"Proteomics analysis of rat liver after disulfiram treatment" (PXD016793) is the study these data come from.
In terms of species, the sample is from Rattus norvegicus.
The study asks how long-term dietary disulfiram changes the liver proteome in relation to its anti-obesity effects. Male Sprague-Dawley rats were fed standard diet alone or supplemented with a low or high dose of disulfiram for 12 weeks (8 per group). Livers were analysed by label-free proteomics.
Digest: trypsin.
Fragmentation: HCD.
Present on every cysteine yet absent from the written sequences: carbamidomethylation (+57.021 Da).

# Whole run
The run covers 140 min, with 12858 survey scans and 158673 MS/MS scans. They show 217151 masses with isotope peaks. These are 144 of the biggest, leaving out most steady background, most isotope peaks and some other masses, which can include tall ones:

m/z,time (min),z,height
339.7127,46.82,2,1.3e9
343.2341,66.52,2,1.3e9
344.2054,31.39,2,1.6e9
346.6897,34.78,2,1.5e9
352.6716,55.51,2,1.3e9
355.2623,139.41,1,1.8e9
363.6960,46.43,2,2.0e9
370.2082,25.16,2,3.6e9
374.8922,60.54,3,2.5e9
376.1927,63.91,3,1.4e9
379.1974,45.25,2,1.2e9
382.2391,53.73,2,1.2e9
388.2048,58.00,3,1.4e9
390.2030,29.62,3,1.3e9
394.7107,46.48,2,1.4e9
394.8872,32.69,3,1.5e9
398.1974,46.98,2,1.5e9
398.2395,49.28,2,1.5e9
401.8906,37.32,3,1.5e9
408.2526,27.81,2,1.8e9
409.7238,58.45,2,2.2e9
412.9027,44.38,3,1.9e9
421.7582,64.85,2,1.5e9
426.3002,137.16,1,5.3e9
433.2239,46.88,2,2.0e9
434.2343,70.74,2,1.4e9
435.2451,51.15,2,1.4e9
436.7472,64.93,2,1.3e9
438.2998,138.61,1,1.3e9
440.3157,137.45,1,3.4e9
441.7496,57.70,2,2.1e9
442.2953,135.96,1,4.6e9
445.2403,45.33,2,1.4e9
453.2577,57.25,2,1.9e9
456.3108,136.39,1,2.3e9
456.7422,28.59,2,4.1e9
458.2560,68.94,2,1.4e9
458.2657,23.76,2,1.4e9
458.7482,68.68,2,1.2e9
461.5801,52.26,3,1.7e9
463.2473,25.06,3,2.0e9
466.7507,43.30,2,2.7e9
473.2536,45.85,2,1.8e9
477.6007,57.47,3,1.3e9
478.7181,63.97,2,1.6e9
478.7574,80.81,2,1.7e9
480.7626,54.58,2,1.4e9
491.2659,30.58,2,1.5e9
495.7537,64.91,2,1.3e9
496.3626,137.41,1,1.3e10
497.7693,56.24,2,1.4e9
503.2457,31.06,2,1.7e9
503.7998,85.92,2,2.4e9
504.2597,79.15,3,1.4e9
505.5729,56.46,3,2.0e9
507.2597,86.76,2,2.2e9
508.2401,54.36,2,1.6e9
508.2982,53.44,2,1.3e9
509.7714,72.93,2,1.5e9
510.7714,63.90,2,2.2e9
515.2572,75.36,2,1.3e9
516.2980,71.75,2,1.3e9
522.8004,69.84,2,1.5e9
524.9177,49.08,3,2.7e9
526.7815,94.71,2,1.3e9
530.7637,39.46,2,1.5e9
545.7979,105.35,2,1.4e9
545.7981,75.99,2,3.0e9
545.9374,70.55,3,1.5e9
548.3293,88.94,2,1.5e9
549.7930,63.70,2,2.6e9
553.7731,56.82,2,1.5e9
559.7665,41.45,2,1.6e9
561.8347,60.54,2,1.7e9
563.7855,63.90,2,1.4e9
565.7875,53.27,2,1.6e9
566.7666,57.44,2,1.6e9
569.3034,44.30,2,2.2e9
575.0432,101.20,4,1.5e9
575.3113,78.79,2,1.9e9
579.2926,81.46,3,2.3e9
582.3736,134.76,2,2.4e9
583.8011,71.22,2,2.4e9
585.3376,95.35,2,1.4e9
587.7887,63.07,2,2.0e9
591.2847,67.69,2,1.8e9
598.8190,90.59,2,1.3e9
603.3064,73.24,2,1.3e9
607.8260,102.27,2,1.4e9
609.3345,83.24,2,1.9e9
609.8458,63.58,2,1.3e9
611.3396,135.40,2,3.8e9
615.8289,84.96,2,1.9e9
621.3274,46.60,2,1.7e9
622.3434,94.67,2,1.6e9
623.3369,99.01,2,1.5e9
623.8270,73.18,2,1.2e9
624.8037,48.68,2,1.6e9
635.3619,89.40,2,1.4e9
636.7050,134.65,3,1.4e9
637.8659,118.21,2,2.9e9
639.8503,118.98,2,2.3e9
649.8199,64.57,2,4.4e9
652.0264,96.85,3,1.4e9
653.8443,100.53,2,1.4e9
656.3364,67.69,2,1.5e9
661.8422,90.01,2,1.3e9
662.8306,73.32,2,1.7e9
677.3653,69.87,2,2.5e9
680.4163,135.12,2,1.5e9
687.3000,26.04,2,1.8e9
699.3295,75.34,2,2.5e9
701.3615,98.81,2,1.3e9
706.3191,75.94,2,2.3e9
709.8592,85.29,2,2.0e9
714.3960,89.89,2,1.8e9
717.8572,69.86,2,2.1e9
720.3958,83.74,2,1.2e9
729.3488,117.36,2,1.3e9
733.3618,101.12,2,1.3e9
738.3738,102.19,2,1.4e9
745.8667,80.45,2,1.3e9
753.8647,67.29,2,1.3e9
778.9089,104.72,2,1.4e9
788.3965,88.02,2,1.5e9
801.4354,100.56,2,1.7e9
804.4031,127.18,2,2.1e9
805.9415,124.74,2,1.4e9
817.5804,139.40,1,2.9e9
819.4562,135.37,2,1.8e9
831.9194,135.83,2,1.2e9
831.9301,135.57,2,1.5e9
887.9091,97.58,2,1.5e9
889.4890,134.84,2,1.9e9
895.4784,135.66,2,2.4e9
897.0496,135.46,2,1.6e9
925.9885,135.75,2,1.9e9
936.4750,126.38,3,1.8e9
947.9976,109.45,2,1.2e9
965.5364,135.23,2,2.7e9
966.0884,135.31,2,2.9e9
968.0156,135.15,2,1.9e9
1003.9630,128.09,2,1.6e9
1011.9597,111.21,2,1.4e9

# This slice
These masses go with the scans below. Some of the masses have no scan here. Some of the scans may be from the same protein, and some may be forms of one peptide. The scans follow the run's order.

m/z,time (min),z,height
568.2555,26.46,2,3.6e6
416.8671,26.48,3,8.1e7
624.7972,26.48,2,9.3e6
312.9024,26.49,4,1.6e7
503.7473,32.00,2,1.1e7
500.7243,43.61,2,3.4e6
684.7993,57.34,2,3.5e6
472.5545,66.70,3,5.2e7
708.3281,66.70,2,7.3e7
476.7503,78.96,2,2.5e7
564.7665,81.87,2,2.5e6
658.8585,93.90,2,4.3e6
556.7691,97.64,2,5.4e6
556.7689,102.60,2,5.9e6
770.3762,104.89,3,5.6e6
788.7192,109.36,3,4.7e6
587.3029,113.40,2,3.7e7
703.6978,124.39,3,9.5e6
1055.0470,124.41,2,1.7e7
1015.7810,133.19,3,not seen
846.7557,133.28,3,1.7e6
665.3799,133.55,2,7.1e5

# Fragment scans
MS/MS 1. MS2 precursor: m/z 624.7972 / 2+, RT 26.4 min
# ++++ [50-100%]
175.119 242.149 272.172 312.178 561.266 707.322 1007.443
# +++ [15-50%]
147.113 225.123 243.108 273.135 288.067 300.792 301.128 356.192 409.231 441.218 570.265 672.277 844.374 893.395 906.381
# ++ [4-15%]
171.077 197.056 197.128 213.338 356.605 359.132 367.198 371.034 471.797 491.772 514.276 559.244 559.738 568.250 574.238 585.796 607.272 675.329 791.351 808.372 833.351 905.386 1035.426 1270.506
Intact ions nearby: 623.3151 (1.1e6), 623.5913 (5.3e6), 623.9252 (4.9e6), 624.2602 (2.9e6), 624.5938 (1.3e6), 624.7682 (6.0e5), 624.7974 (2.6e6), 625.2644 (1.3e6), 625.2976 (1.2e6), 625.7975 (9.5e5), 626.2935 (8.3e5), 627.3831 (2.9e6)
Sequence: IQNWHEEHR
Confidence: 99%
From: Radixin (Rdx, Q5PQK5)
Identified fragments:
175.119 → y1
312.178 → y2
441.218 → y3
570.265 → y4
707.322 → y5
893.395 → y6
1007.443 → y7
568.250 → y8^2+
242.149 → b2
356.192 → b3
808.372 → b6
559.244 → y8-H2O^2+
559.738 → y8-NH3^2+
225.123 → b2-NH3
791.351 → b6-NH3
243.108 → int QN
273.135 → int NW-CO
301.128 → int NW

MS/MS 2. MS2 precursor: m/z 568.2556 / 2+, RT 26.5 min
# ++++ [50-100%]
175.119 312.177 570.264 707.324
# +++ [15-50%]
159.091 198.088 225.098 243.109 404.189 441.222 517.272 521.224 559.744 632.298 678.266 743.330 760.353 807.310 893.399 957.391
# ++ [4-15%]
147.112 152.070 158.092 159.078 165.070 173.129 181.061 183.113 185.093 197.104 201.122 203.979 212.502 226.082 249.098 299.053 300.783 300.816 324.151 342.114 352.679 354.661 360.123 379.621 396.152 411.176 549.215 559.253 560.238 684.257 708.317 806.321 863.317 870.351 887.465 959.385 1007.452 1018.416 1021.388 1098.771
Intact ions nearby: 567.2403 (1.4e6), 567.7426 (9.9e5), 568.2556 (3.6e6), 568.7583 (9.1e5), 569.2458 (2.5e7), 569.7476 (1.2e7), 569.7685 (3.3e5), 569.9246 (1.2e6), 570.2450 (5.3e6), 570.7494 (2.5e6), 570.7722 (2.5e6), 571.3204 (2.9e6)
Relative to scan 1, this peptide measures about 113.08 Da lighter. The two peak together, so the shorter may have broken off the longer in the ion source. The peaks in common include scan 1's y1, y2, y3, y4, y5, y6 and y7. Shifted by that mass: that scan's b3 to 243.109 (b2 here).
Sequence: QNWHEEHR
Confidence: 99%
From: Radixin (Rdx, Q5PQK5)
Identified fragments:
175.119 → y1
312.177 → y2
441.222 → y3
570.264 → y4
707.324 → y5
893.399 → y6
1007.452 → y7
243.109 → b2
158.092 → y1-NH3
225.098 → b2-H2O
226.082 → b2-NH3
411.176 → b3-H2O
549.215 → b4-NH3
678.266 → b5-NH3
806.321 → b6-H2O
807.310 → b6-NH3
559.253 → p-H2O^2+
559.744 → p-NH3^2+
396.152 → int HEE
159.091 → Imm-W

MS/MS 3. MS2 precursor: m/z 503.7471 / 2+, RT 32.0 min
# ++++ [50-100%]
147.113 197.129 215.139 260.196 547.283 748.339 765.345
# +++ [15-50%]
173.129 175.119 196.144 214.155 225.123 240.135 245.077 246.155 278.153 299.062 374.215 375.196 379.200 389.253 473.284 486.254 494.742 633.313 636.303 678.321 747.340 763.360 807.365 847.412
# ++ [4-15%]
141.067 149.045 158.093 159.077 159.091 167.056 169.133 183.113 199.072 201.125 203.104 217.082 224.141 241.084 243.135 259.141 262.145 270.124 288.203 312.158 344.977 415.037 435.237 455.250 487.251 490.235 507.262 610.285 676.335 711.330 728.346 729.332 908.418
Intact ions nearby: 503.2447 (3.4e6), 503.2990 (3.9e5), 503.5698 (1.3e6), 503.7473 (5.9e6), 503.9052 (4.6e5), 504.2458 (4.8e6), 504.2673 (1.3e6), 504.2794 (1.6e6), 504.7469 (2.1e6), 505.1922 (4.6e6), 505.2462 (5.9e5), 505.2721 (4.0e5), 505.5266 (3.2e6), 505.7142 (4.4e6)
Sequence: QIEEQTMK
Confidence: 99%
From: Radixin (Rdx, Q5PQK5)
Identified fragments:
147.113 → y1
278.153 → y2
379.200 → y3
507.262 → y4
636.303 → y5
765.345 → y6
729.332 → b6
490.235 → y4-NH3
747.340 → y6-H2O
224.141 → b2-H2O
225.123 → b2-NH3
610.285 → b5-H2O
711.330 → b6-H2O
214.155 → a2
494.742 → p-H2O^2+

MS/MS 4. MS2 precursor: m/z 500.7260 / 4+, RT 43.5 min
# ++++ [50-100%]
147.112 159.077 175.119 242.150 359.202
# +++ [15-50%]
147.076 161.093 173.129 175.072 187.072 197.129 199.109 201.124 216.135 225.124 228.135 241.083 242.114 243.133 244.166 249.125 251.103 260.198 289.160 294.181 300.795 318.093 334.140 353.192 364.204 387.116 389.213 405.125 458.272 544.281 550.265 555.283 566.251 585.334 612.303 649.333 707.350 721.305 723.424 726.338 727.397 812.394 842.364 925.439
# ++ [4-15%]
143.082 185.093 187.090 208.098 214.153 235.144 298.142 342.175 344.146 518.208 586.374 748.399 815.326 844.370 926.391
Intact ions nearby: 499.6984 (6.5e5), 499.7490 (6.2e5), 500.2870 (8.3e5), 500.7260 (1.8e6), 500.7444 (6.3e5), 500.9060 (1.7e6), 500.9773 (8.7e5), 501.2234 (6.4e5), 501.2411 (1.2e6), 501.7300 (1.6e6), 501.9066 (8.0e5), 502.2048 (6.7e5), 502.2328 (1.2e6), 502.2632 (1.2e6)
Sequence: SSDDLEENPCEHKVPSR at M+1
Confidence: 99%
From: Calmin (Clmn, A0A8I5ZQ75)
Identified fragments:
175.119 → y1
359.202 → y3
458.272 → y4
586.374 → y5
723.424 → y6
555.283 → y9^2+
612.303 → y10^2+
175.072 → b2
405.125 → b4
518.208 → b5
342.175 → y3-NH3
387.116 → b4-H2O
147.076 → a2
318.093 → int SDD
344.146 → int DDL

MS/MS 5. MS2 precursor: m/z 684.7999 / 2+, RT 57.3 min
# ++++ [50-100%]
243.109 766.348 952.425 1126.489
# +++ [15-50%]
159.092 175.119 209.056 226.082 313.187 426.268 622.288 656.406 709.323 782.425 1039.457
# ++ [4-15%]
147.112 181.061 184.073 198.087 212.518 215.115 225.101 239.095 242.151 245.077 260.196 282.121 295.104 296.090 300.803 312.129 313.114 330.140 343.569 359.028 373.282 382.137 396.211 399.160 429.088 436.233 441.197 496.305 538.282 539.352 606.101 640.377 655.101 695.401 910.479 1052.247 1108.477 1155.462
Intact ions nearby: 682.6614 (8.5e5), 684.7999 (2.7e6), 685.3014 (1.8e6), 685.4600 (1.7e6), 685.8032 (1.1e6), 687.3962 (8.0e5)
Sequence: NQSSWGSGENFR
Confidence: 99%
From: Lamin B2 (Lmnb2, A0ABK0L756)
Identified fragments:
175.119 → y1
436.233 → y3
622.288 → y5
709.323 → y6
766.348 → y7
952.425 → y8
1039.457 → y9
1126.489 → y10
243.109 → b2
330.140 → b3
1108.477 → y10-H2O
225.101 → b2-H2O
226.082 → b2-NH3
312.129 → b3-H2O
313.114 → b3-NH3
399.160 → b4-H2O
215.115 → a2
159.092 → Imm-W

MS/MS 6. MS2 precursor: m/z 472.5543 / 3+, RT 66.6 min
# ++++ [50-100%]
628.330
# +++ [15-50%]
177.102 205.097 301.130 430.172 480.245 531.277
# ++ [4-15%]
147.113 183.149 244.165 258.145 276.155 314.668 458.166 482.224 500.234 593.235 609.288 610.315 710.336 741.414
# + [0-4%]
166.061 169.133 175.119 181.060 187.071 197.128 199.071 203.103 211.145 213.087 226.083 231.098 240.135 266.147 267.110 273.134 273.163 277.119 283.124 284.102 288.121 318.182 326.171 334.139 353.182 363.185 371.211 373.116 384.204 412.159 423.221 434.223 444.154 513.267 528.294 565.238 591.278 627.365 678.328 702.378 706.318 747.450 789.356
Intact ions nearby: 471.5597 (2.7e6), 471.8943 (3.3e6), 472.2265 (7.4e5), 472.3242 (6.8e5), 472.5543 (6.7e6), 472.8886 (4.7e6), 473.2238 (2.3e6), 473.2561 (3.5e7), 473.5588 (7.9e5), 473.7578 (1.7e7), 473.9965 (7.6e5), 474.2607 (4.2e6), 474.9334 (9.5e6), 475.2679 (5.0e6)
Sequence: YHEYITEGFEK
Confidence: 99%
From: Prostaglandin reductase 1 (Ptgr1, P97584)
Identified fragments:
147.113 → y1
276.155 → y2
423.221 → y3
480.245 → y4
609.288 → y5
710.336 → y6
301.130 → b2
430.172 → b3
593.235 → b4
706.318 → b5
258.145 → y2-H2O
591.278 → y5-H2O
412.159 → b3-H2O
789.356 → b6-H2O
273.134 → a2
565.238 → a4
678.328 → a5
288.121 → int TEG
334.139 → int EGF
Likely also present: GFLPPASEK, 2+, precursor 473.26. Ions: b2 205.097, b3 318.182, y3 363.185, y4 434.223, y5 531.277, y6 628.330, y7 741.414

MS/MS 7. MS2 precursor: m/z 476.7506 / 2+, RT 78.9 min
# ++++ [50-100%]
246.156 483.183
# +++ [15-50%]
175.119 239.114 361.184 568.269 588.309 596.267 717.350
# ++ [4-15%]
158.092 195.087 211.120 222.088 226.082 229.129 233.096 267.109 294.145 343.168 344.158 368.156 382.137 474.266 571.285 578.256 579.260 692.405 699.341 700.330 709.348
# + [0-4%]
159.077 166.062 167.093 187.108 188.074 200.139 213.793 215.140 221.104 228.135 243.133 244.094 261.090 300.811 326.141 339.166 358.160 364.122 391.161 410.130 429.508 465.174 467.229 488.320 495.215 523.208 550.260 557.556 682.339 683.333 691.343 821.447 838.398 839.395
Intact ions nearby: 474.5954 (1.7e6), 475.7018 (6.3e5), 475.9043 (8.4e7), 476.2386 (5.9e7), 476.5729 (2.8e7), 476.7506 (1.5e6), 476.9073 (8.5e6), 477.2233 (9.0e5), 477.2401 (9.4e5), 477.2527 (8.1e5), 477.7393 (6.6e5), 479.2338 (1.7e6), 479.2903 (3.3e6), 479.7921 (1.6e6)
Sequence: MEGFIVTR
Confidence: 90%
From: Prostaglandin reductase 1 (Ptgr1, P97584)
Identified fragments:
175.119 → y1
488.320 → y4
692.405 → y6
821.447 → y7
261.090 → b2
465.174 → b4
578.256 → b5
158.092 → y1-NH3
233.096 → a2
Likely also present: THEDILENLDAR, 3+, precursor 475.90. Ions: b2 239.114, y2 246.156, y3 361.184, b3 368.156, y4 474.266, b4 483.183, y5 588.309, b5 596.267, b6 709.348, y6 717.350

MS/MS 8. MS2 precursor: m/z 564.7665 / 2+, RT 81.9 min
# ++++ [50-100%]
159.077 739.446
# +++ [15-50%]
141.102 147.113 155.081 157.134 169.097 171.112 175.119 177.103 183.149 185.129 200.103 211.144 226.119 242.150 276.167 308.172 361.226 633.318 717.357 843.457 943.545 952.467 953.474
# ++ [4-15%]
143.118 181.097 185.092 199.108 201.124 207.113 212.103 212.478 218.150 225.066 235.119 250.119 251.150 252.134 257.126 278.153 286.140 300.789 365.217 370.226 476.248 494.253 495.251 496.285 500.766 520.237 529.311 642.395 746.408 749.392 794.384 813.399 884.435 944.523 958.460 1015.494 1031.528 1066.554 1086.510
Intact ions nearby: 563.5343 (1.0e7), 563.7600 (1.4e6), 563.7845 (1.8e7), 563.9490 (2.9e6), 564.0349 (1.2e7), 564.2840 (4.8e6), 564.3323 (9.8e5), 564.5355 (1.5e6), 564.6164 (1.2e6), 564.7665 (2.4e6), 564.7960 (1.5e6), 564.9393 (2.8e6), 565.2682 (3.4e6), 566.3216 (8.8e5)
Sequence: M(ox)PAAFM(ox)GMLK
Confidence: 50%
Other contenders: M(ox)PAAFMGM(ox)LK, probability 40%
Too few site-determining ions to place the modification firmly.
From: Prostaglandin reductase 1 (Ptgr1, P97584)
Identified fragments (top candidate):
147.113 → y1
813.399 → y7
884.435 → y8
181.097 → b2-CH4SO
252.134 → b3-CH4SO
Likely also present: IGDPLLEDTR, 2+, precursor 564.80. Ions: b2 171.112, y1 175.119, y2 276.167, b3 286.140, y4 520.237, y5 633.318, y6 746.408, y7 843.457

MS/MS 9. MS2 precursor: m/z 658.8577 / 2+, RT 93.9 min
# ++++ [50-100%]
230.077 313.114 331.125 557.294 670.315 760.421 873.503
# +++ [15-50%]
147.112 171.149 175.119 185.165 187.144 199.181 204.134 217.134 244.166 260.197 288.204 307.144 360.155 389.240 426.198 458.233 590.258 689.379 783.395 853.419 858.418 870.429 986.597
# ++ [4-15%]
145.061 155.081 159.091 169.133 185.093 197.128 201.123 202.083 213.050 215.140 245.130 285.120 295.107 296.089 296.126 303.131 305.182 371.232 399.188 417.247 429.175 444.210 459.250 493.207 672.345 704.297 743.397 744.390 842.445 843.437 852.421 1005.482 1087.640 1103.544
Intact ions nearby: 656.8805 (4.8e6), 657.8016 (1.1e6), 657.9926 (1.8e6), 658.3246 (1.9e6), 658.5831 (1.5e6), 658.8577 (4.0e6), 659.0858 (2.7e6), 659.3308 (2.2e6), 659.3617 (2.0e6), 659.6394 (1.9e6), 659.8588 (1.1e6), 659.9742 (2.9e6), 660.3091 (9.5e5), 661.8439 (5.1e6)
Sequence: DNTILANSVELK
Confidence: 99%
From: Calmin (Clmn, A0A8I5ZQ75)
Identified fragments:
147.112 → y1
260.197 → y2
389.240 → y3
689.379 → y6
760.421 → y7
873.503 → y8
986.597 → y9
1087.640 → y10
230.077 → b2
331.125 → b3
444.210 → b4
557.294 → b5
371.232 → y3-H2O
743.397 → y7-NH3
213.050 → b2-NH3
313.114 → b3-H2O
426.198 → b4-H2O
202.083 → a2
303.131 → a3
187.144 → int TI-CO
197.128 → int TI-H2O
215.140 → int TI

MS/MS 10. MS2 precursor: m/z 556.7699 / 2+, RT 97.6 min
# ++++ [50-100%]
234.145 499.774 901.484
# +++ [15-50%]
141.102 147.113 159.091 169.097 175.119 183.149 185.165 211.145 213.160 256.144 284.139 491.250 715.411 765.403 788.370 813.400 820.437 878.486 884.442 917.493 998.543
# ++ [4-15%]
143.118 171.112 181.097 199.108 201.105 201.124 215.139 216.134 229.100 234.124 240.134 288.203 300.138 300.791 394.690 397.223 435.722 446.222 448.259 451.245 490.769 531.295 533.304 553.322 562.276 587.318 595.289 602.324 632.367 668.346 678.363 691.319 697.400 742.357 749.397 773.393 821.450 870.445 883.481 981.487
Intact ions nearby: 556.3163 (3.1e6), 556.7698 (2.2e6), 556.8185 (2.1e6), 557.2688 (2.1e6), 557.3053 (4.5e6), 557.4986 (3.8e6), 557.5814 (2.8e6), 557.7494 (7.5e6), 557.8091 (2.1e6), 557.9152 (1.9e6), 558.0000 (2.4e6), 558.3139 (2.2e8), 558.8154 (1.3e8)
Sequence: MPAAFM(ox)GMLK
Confidence: 85%
Other contenders: other, probability 15%
From: Prostaglandin reductase 1 (Ptgr1, P97584)
Identified fragments:
147.113 → y1
448.259 → y4
595.289 → y5
742.357 → y6
813.400 → y7
884.442 → y8
981.487 → y9
491.250 → y9^2+
229.100 → b2
300.138 → b3
531.295 → y5-CH4SO
678.363 → y6-CH4SO
749.397 → y7-CH4SO
820.437 → y8-CH4SO
917.493 → y9-CH4SO
201.105 → a2

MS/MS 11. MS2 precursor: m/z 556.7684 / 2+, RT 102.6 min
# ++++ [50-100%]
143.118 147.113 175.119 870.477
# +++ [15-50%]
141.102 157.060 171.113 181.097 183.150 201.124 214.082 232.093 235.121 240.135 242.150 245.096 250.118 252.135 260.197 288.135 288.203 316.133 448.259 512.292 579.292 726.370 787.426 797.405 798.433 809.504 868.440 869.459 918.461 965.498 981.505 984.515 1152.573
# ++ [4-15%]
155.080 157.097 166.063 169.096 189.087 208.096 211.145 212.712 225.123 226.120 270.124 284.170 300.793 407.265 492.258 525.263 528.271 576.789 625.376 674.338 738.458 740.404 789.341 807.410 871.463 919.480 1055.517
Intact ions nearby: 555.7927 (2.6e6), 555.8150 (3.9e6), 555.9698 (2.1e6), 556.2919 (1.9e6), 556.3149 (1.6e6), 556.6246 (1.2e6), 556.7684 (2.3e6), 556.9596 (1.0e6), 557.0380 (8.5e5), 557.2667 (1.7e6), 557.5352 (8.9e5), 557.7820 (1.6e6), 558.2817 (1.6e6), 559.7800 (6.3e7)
Sequence: M(ox)PAAFMGMLK
Confidence: 99%
From: Prostaglandin reductase 1 (Ptgr1, P97584)
Identified fragments:
147.113 → y1
260.197 → y2
448.259 → y4
726.370 → y6
797.405 → y7
868.440 → y8
965.498 → y9
245.096 → b2
316.133 → b3
181.097 → b2-CH4SO
252.135 → b3-CH4SO
789.341 → b8-CH4SO
288.135 → a3

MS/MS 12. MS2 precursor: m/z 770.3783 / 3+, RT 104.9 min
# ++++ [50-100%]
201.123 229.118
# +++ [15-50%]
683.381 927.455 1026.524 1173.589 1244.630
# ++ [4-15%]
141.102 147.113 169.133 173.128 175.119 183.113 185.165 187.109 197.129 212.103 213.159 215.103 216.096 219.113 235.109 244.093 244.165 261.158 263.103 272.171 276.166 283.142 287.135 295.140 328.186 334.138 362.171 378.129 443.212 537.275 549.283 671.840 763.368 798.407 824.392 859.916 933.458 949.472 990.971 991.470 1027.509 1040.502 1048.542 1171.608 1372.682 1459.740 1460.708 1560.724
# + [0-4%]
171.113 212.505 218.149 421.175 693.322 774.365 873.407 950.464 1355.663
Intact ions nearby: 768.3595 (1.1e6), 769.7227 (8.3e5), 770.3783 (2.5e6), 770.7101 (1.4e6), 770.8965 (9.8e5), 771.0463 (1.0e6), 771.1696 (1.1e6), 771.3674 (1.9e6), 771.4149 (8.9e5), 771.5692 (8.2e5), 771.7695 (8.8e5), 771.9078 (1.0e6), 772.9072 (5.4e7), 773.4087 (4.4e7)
Sequence: DLVDFASTSQAFVEDPSSHKK at M+1
Confidence: 99%
From: Calmin (Clmn, A0A8I5ZQ75)
Identified fragments:
147.113 → y1
683.381 → y6
798.407 → y7
927.455 → y8
1026.524 → y9
1173.589 → y10
1244.630 → y11
1372.682 → y12
1459.740 → y13
824.392 → y15^2+
859.916 → y16^2+
933.458 → y17^2+
990.971 → y18^2+
1040.502 → y19^2+
229.118 → b2
328.186 → b3
443.212 → b4
1355.663 → y12-NH3
201.123 → a2
185.165 → int LV-CO
187.109 → int VD-CO
213.159 → int LV
215.103 → int VD
216.096 → int SQ
219.113 → int FA
235.109 → int DF-CO
263.103 → int DF
287.135 → int SQA
334.138 → int DFA
362.171 → int VDF
421.175 → int DFAS
537.275 → int PSSHK
991.470 → y18^2+ iso1

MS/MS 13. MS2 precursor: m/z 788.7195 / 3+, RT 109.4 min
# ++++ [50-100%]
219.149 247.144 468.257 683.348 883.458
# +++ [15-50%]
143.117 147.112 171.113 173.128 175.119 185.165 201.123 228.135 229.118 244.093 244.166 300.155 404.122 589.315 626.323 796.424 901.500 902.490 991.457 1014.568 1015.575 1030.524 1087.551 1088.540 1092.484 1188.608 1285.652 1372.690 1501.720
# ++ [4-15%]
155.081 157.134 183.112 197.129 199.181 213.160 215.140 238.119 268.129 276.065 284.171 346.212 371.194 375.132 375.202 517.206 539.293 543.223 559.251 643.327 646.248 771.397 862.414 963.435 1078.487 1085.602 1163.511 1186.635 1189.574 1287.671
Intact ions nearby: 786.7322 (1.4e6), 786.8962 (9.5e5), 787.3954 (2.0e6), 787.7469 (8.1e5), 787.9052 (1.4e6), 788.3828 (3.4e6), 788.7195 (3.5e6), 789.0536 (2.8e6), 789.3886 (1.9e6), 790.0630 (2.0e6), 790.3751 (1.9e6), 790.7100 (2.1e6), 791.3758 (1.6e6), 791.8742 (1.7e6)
Sequence: VFVCDQLESPTGFSLGSAPSHK at M+1
Confidence: 99%
From: Calmin (Clmn, A0A8I5ZQ75)
Identified fragments:
147.112 → y1
284.171 → y2
468.257 → y4
539.293 → y5
626.323 → y6
683.348 → y7
796.424 → y8
883.458 → y9
1030.524 → y10
1087.551 → y11
1188.608 → y12
1285.652 → y13
643.327 → y13^2+
1372.690 → y14
1501.720 → y15
247.144 → b2
346.212 → b3
862.414 → b7
991.457 → b8
1078.487 → b9
219.149 → a2
143.117 → int LG-CO
171.113 → int LG
173.128 → int SL-CO
183.112 → int SL-H2O
201.123 → int SL
244.093 → int DQ
276.065 → int CD
371.194 → int QLE
375.132 → int VCD
404.122 → int CDQ
517.206 → int CDQL

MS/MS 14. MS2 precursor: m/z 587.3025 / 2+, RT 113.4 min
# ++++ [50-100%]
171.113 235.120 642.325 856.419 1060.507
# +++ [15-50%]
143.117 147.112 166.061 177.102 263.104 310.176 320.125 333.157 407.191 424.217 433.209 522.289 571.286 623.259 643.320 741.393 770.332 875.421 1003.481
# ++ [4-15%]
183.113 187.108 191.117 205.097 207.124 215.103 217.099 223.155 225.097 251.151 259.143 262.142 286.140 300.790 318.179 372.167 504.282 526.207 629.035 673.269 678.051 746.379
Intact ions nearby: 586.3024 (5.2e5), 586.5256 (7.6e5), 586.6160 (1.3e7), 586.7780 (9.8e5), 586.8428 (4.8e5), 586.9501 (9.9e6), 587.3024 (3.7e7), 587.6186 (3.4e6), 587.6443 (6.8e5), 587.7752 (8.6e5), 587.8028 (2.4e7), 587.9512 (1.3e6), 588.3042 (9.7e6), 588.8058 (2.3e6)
Sequence: LGFDVAFNYK
Confidence: 99%
From: Prostaglandin reductase 1 (Ptgr1, P97584)
Identified fragments:
147.112 → y1
310.176 → y2
424.217 → y3
571.286 → y4
642.325 → y5
741.393 → y6
856.419 → y7
1003.481 → y8
1060.507 → y9
171.113 → b2
318.179 → b3
433.209 → b4
407.191 → y3-NH3
143.117 → a2
177.102 → int GF-CO
187.108 → int DV-CO
205.097 → int GF
215.103 → int DV
263.104 → int FD
286.140 → int DVA
320.125 → int GFD
333.157 → int AFN

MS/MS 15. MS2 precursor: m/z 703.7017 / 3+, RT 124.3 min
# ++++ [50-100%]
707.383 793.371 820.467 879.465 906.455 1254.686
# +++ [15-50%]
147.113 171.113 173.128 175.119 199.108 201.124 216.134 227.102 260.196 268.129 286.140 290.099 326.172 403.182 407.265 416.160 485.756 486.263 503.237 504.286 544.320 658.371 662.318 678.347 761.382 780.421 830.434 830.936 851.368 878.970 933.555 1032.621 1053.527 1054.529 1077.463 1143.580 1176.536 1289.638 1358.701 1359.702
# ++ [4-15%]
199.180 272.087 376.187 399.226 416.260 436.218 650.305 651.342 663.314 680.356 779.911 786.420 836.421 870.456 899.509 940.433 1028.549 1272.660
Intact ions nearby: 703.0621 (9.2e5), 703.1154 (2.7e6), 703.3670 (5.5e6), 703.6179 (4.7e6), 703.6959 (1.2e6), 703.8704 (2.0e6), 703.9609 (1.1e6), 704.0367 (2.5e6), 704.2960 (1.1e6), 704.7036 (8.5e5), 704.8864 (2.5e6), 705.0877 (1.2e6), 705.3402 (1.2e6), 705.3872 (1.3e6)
Sequence: TGPCPPGPSPEVIIYQQLR
Confidence: 99%
From: Prostaglandin reductase 1 (Ptgr1, P97584)
Identified fragments:
175.119 → y1
416.260 → y3
544.320 → y4
707.383 → y5
820.467 → y6
933.555 → y7
1032.621 → y8
416.160 → b4
851.368 → b9
1077.463 → b11
1176.536 → b12
326.172 → int PEV
436.218 → int PPGPS
Likely also present: SSDLKFELFPTSVSKDELQNHFIK, 4+, precursor 703.12. Ions: y1 147.113, y2 260.196, b3 290.099, b4 403.182, y3 407.265, y5 658.371, b6 678.347, y7 899.509, y8 1028.549, y9 1143.580, y11 1358.701

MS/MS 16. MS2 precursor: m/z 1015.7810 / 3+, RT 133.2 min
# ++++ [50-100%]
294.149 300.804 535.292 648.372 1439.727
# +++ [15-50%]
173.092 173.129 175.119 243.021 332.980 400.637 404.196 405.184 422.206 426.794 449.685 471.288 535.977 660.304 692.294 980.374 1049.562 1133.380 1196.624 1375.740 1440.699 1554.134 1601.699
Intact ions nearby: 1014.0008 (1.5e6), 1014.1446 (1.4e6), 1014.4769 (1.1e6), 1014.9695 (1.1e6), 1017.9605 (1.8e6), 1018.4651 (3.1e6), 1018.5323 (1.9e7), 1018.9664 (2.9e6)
Sequence: TASPDGYDCYFDNVGGEFSNTVILQM(ox)K at M+1
Confidence: 85%
Other contenders: TASPDGYDCYFDN(deam)VGGEFSNTVILQM(ox)K, probability 5%
The extra dalton could be deamidation or an isotope peak.
From: Prostaglandin reductase 1 (Ptgr1, P97584)
Identified fragments (top candidate):
294.149 → y2
422.206 → y3
535.292 → y4
648.372 → y5
1049.562 → y9
1196.624 → y10
1439.727 → y13
173.092 → b2
692.294 → b7
404.196 → y3-H2O
405.184 → y3-NH3

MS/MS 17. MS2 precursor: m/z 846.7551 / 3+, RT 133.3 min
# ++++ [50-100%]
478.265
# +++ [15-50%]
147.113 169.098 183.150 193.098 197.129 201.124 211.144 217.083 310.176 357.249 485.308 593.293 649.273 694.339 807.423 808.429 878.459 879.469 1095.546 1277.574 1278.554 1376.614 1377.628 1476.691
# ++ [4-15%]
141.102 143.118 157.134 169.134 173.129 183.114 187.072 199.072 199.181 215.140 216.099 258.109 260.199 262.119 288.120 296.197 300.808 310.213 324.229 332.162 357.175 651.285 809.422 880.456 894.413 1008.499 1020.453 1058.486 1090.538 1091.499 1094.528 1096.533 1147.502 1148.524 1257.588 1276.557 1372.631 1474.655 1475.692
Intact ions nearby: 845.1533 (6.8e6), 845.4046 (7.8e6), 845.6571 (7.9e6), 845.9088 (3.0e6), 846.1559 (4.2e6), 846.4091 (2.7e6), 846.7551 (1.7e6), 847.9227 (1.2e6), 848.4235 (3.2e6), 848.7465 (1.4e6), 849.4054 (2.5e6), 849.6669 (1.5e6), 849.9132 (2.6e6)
Sequence: VPLLTVEPM(ox)DKDDYFECIPLK
Confidence: 90%
From: Calmin (Clmn, A0A8I5ZQ75)
Identified fragments:
147.113 → y1
260.199 → y2
357.249 → y3
1058.486 → y17^2+
197.129 → b2
310.213 → b3
1091.499 → b18^2+
169.134 → a2
Likely also present: GYSFGHPSSVAGEVVFNTGLGGYSEALTDPAYK, 4+, precursor 845.16. Ions: y2 310.176, y4 478.265, y5 593.293, b6 649.273, y6 694.339, y7 807.423, y8 878.459, b13 1276.557

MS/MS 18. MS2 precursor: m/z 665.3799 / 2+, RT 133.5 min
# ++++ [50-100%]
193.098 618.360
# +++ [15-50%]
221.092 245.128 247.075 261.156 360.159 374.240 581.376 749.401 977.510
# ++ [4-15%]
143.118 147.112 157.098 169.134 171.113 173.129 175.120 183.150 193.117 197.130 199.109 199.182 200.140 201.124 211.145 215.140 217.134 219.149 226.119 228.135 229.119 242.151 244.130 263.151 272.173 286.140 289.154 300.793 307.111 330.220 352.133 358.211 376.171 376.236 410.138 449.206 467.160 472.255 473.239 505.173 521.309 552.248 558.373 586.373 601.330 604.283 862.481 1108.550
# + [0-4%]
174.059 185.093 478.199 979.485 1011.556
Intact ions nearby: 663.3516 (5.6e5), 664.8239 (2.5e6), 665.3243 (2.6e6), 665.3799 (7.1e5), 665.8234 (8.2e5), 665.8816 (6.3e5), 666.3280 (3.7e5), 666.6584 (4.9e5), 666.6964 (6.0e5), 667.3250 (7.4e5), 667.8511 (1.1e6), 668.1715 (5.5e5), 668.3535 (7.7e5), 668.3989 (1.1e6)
Sequence: no peptide assigned
Several fragments fit a peptide of similar m/z: GYMDLMPFINK, 2+, precursor 664.82. Ions: y1 147.112, b2 221.092, y2 261.156, b3 352.133, y3 374.240, b4 467.160, y4 521.309, y5 618.360, y6 749.401, y7 862.481, y8 977.510, y9 1108.550

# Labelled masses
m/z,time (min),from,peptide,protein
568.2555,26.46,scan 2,QNWHEEHR,Rdx
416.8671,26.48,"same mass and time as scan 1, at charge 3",IQNWHEEHR,Rdx
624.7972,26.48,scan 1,IQNWHEEHR,Rdx
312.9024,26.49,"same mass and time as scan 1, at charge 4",IQNWHEEHR,Rdx
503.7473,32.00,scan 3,QIEEQTMK,Rdx
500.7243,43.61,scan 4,SSDDLEENPCEHKVPSR at M+1,Clmn
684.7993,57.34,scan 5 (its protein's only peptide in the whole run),NQSSWGSGENFR,Lmnb2 (rests on one peptide)
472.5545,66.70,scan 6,YHEYITEGFEK,Ptgr1
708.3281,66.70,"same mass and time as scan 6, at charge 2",YHEYITEGFEK,Ptgr1
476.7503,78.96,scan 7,MEGFIVTR,Ptgr1
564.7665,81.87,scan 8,M(ox)PAAFM(ox)GMLK (site uncertain),Ptgr1
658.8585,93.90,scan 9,DNTILANSVELK,Clmn
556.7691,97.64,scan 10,MPAAFM(ox)GMLK,Ptgr1
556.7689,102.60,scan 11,M(ox)PAAFMGMLK,Ptgr1
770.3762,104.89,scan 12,DLVDFASTSQAFVEDPSSHKK at M+1,Clmn
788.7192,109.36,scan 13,VFVCDQLESPTGFSLGSAPSHK at M+1,Clmn
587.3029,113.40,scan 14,LGFDVAFNYK,Ptgr1
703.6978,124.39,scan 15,TGPCPPGPSPEVIIYQQLR,Ptgr1
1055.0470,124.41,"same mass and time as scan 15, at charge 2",TGPCPPGPSPEVIIYQQLR,Ptgr1
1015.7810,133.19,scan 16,TASPDGYDCYFDNVGGEFSNTVILQM(ox)K at M+1,Ptgr1
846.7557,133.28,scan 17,VPLLTVEPM(ox)DKDDYFECIPLK,Clmn
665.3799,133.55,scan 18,no label,-

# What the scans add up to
- Scans 1, 2 and 3: 3 peptides of Radixin (Rdx, Q5PQK5). These scans cover residues 213-221 and 394-401 of its 645 residues.
- Scans 4, 9, 12, 13 and 17: 5 peptides of Calmin (Clmn, A0A8I5ZQ75). These scans cover residues 350-371, 539-571, 578-598 and 905-921 of its 1079 residues.
- Scans 6, 7, 8, 10, 11, 14, 15 and 16: 6 peptides of Prostaglandin reductase 1 (Ptgr1, P97584). These scans cover residues 185-194, 205-231, 248-274 and 298-318 of its 329 residues.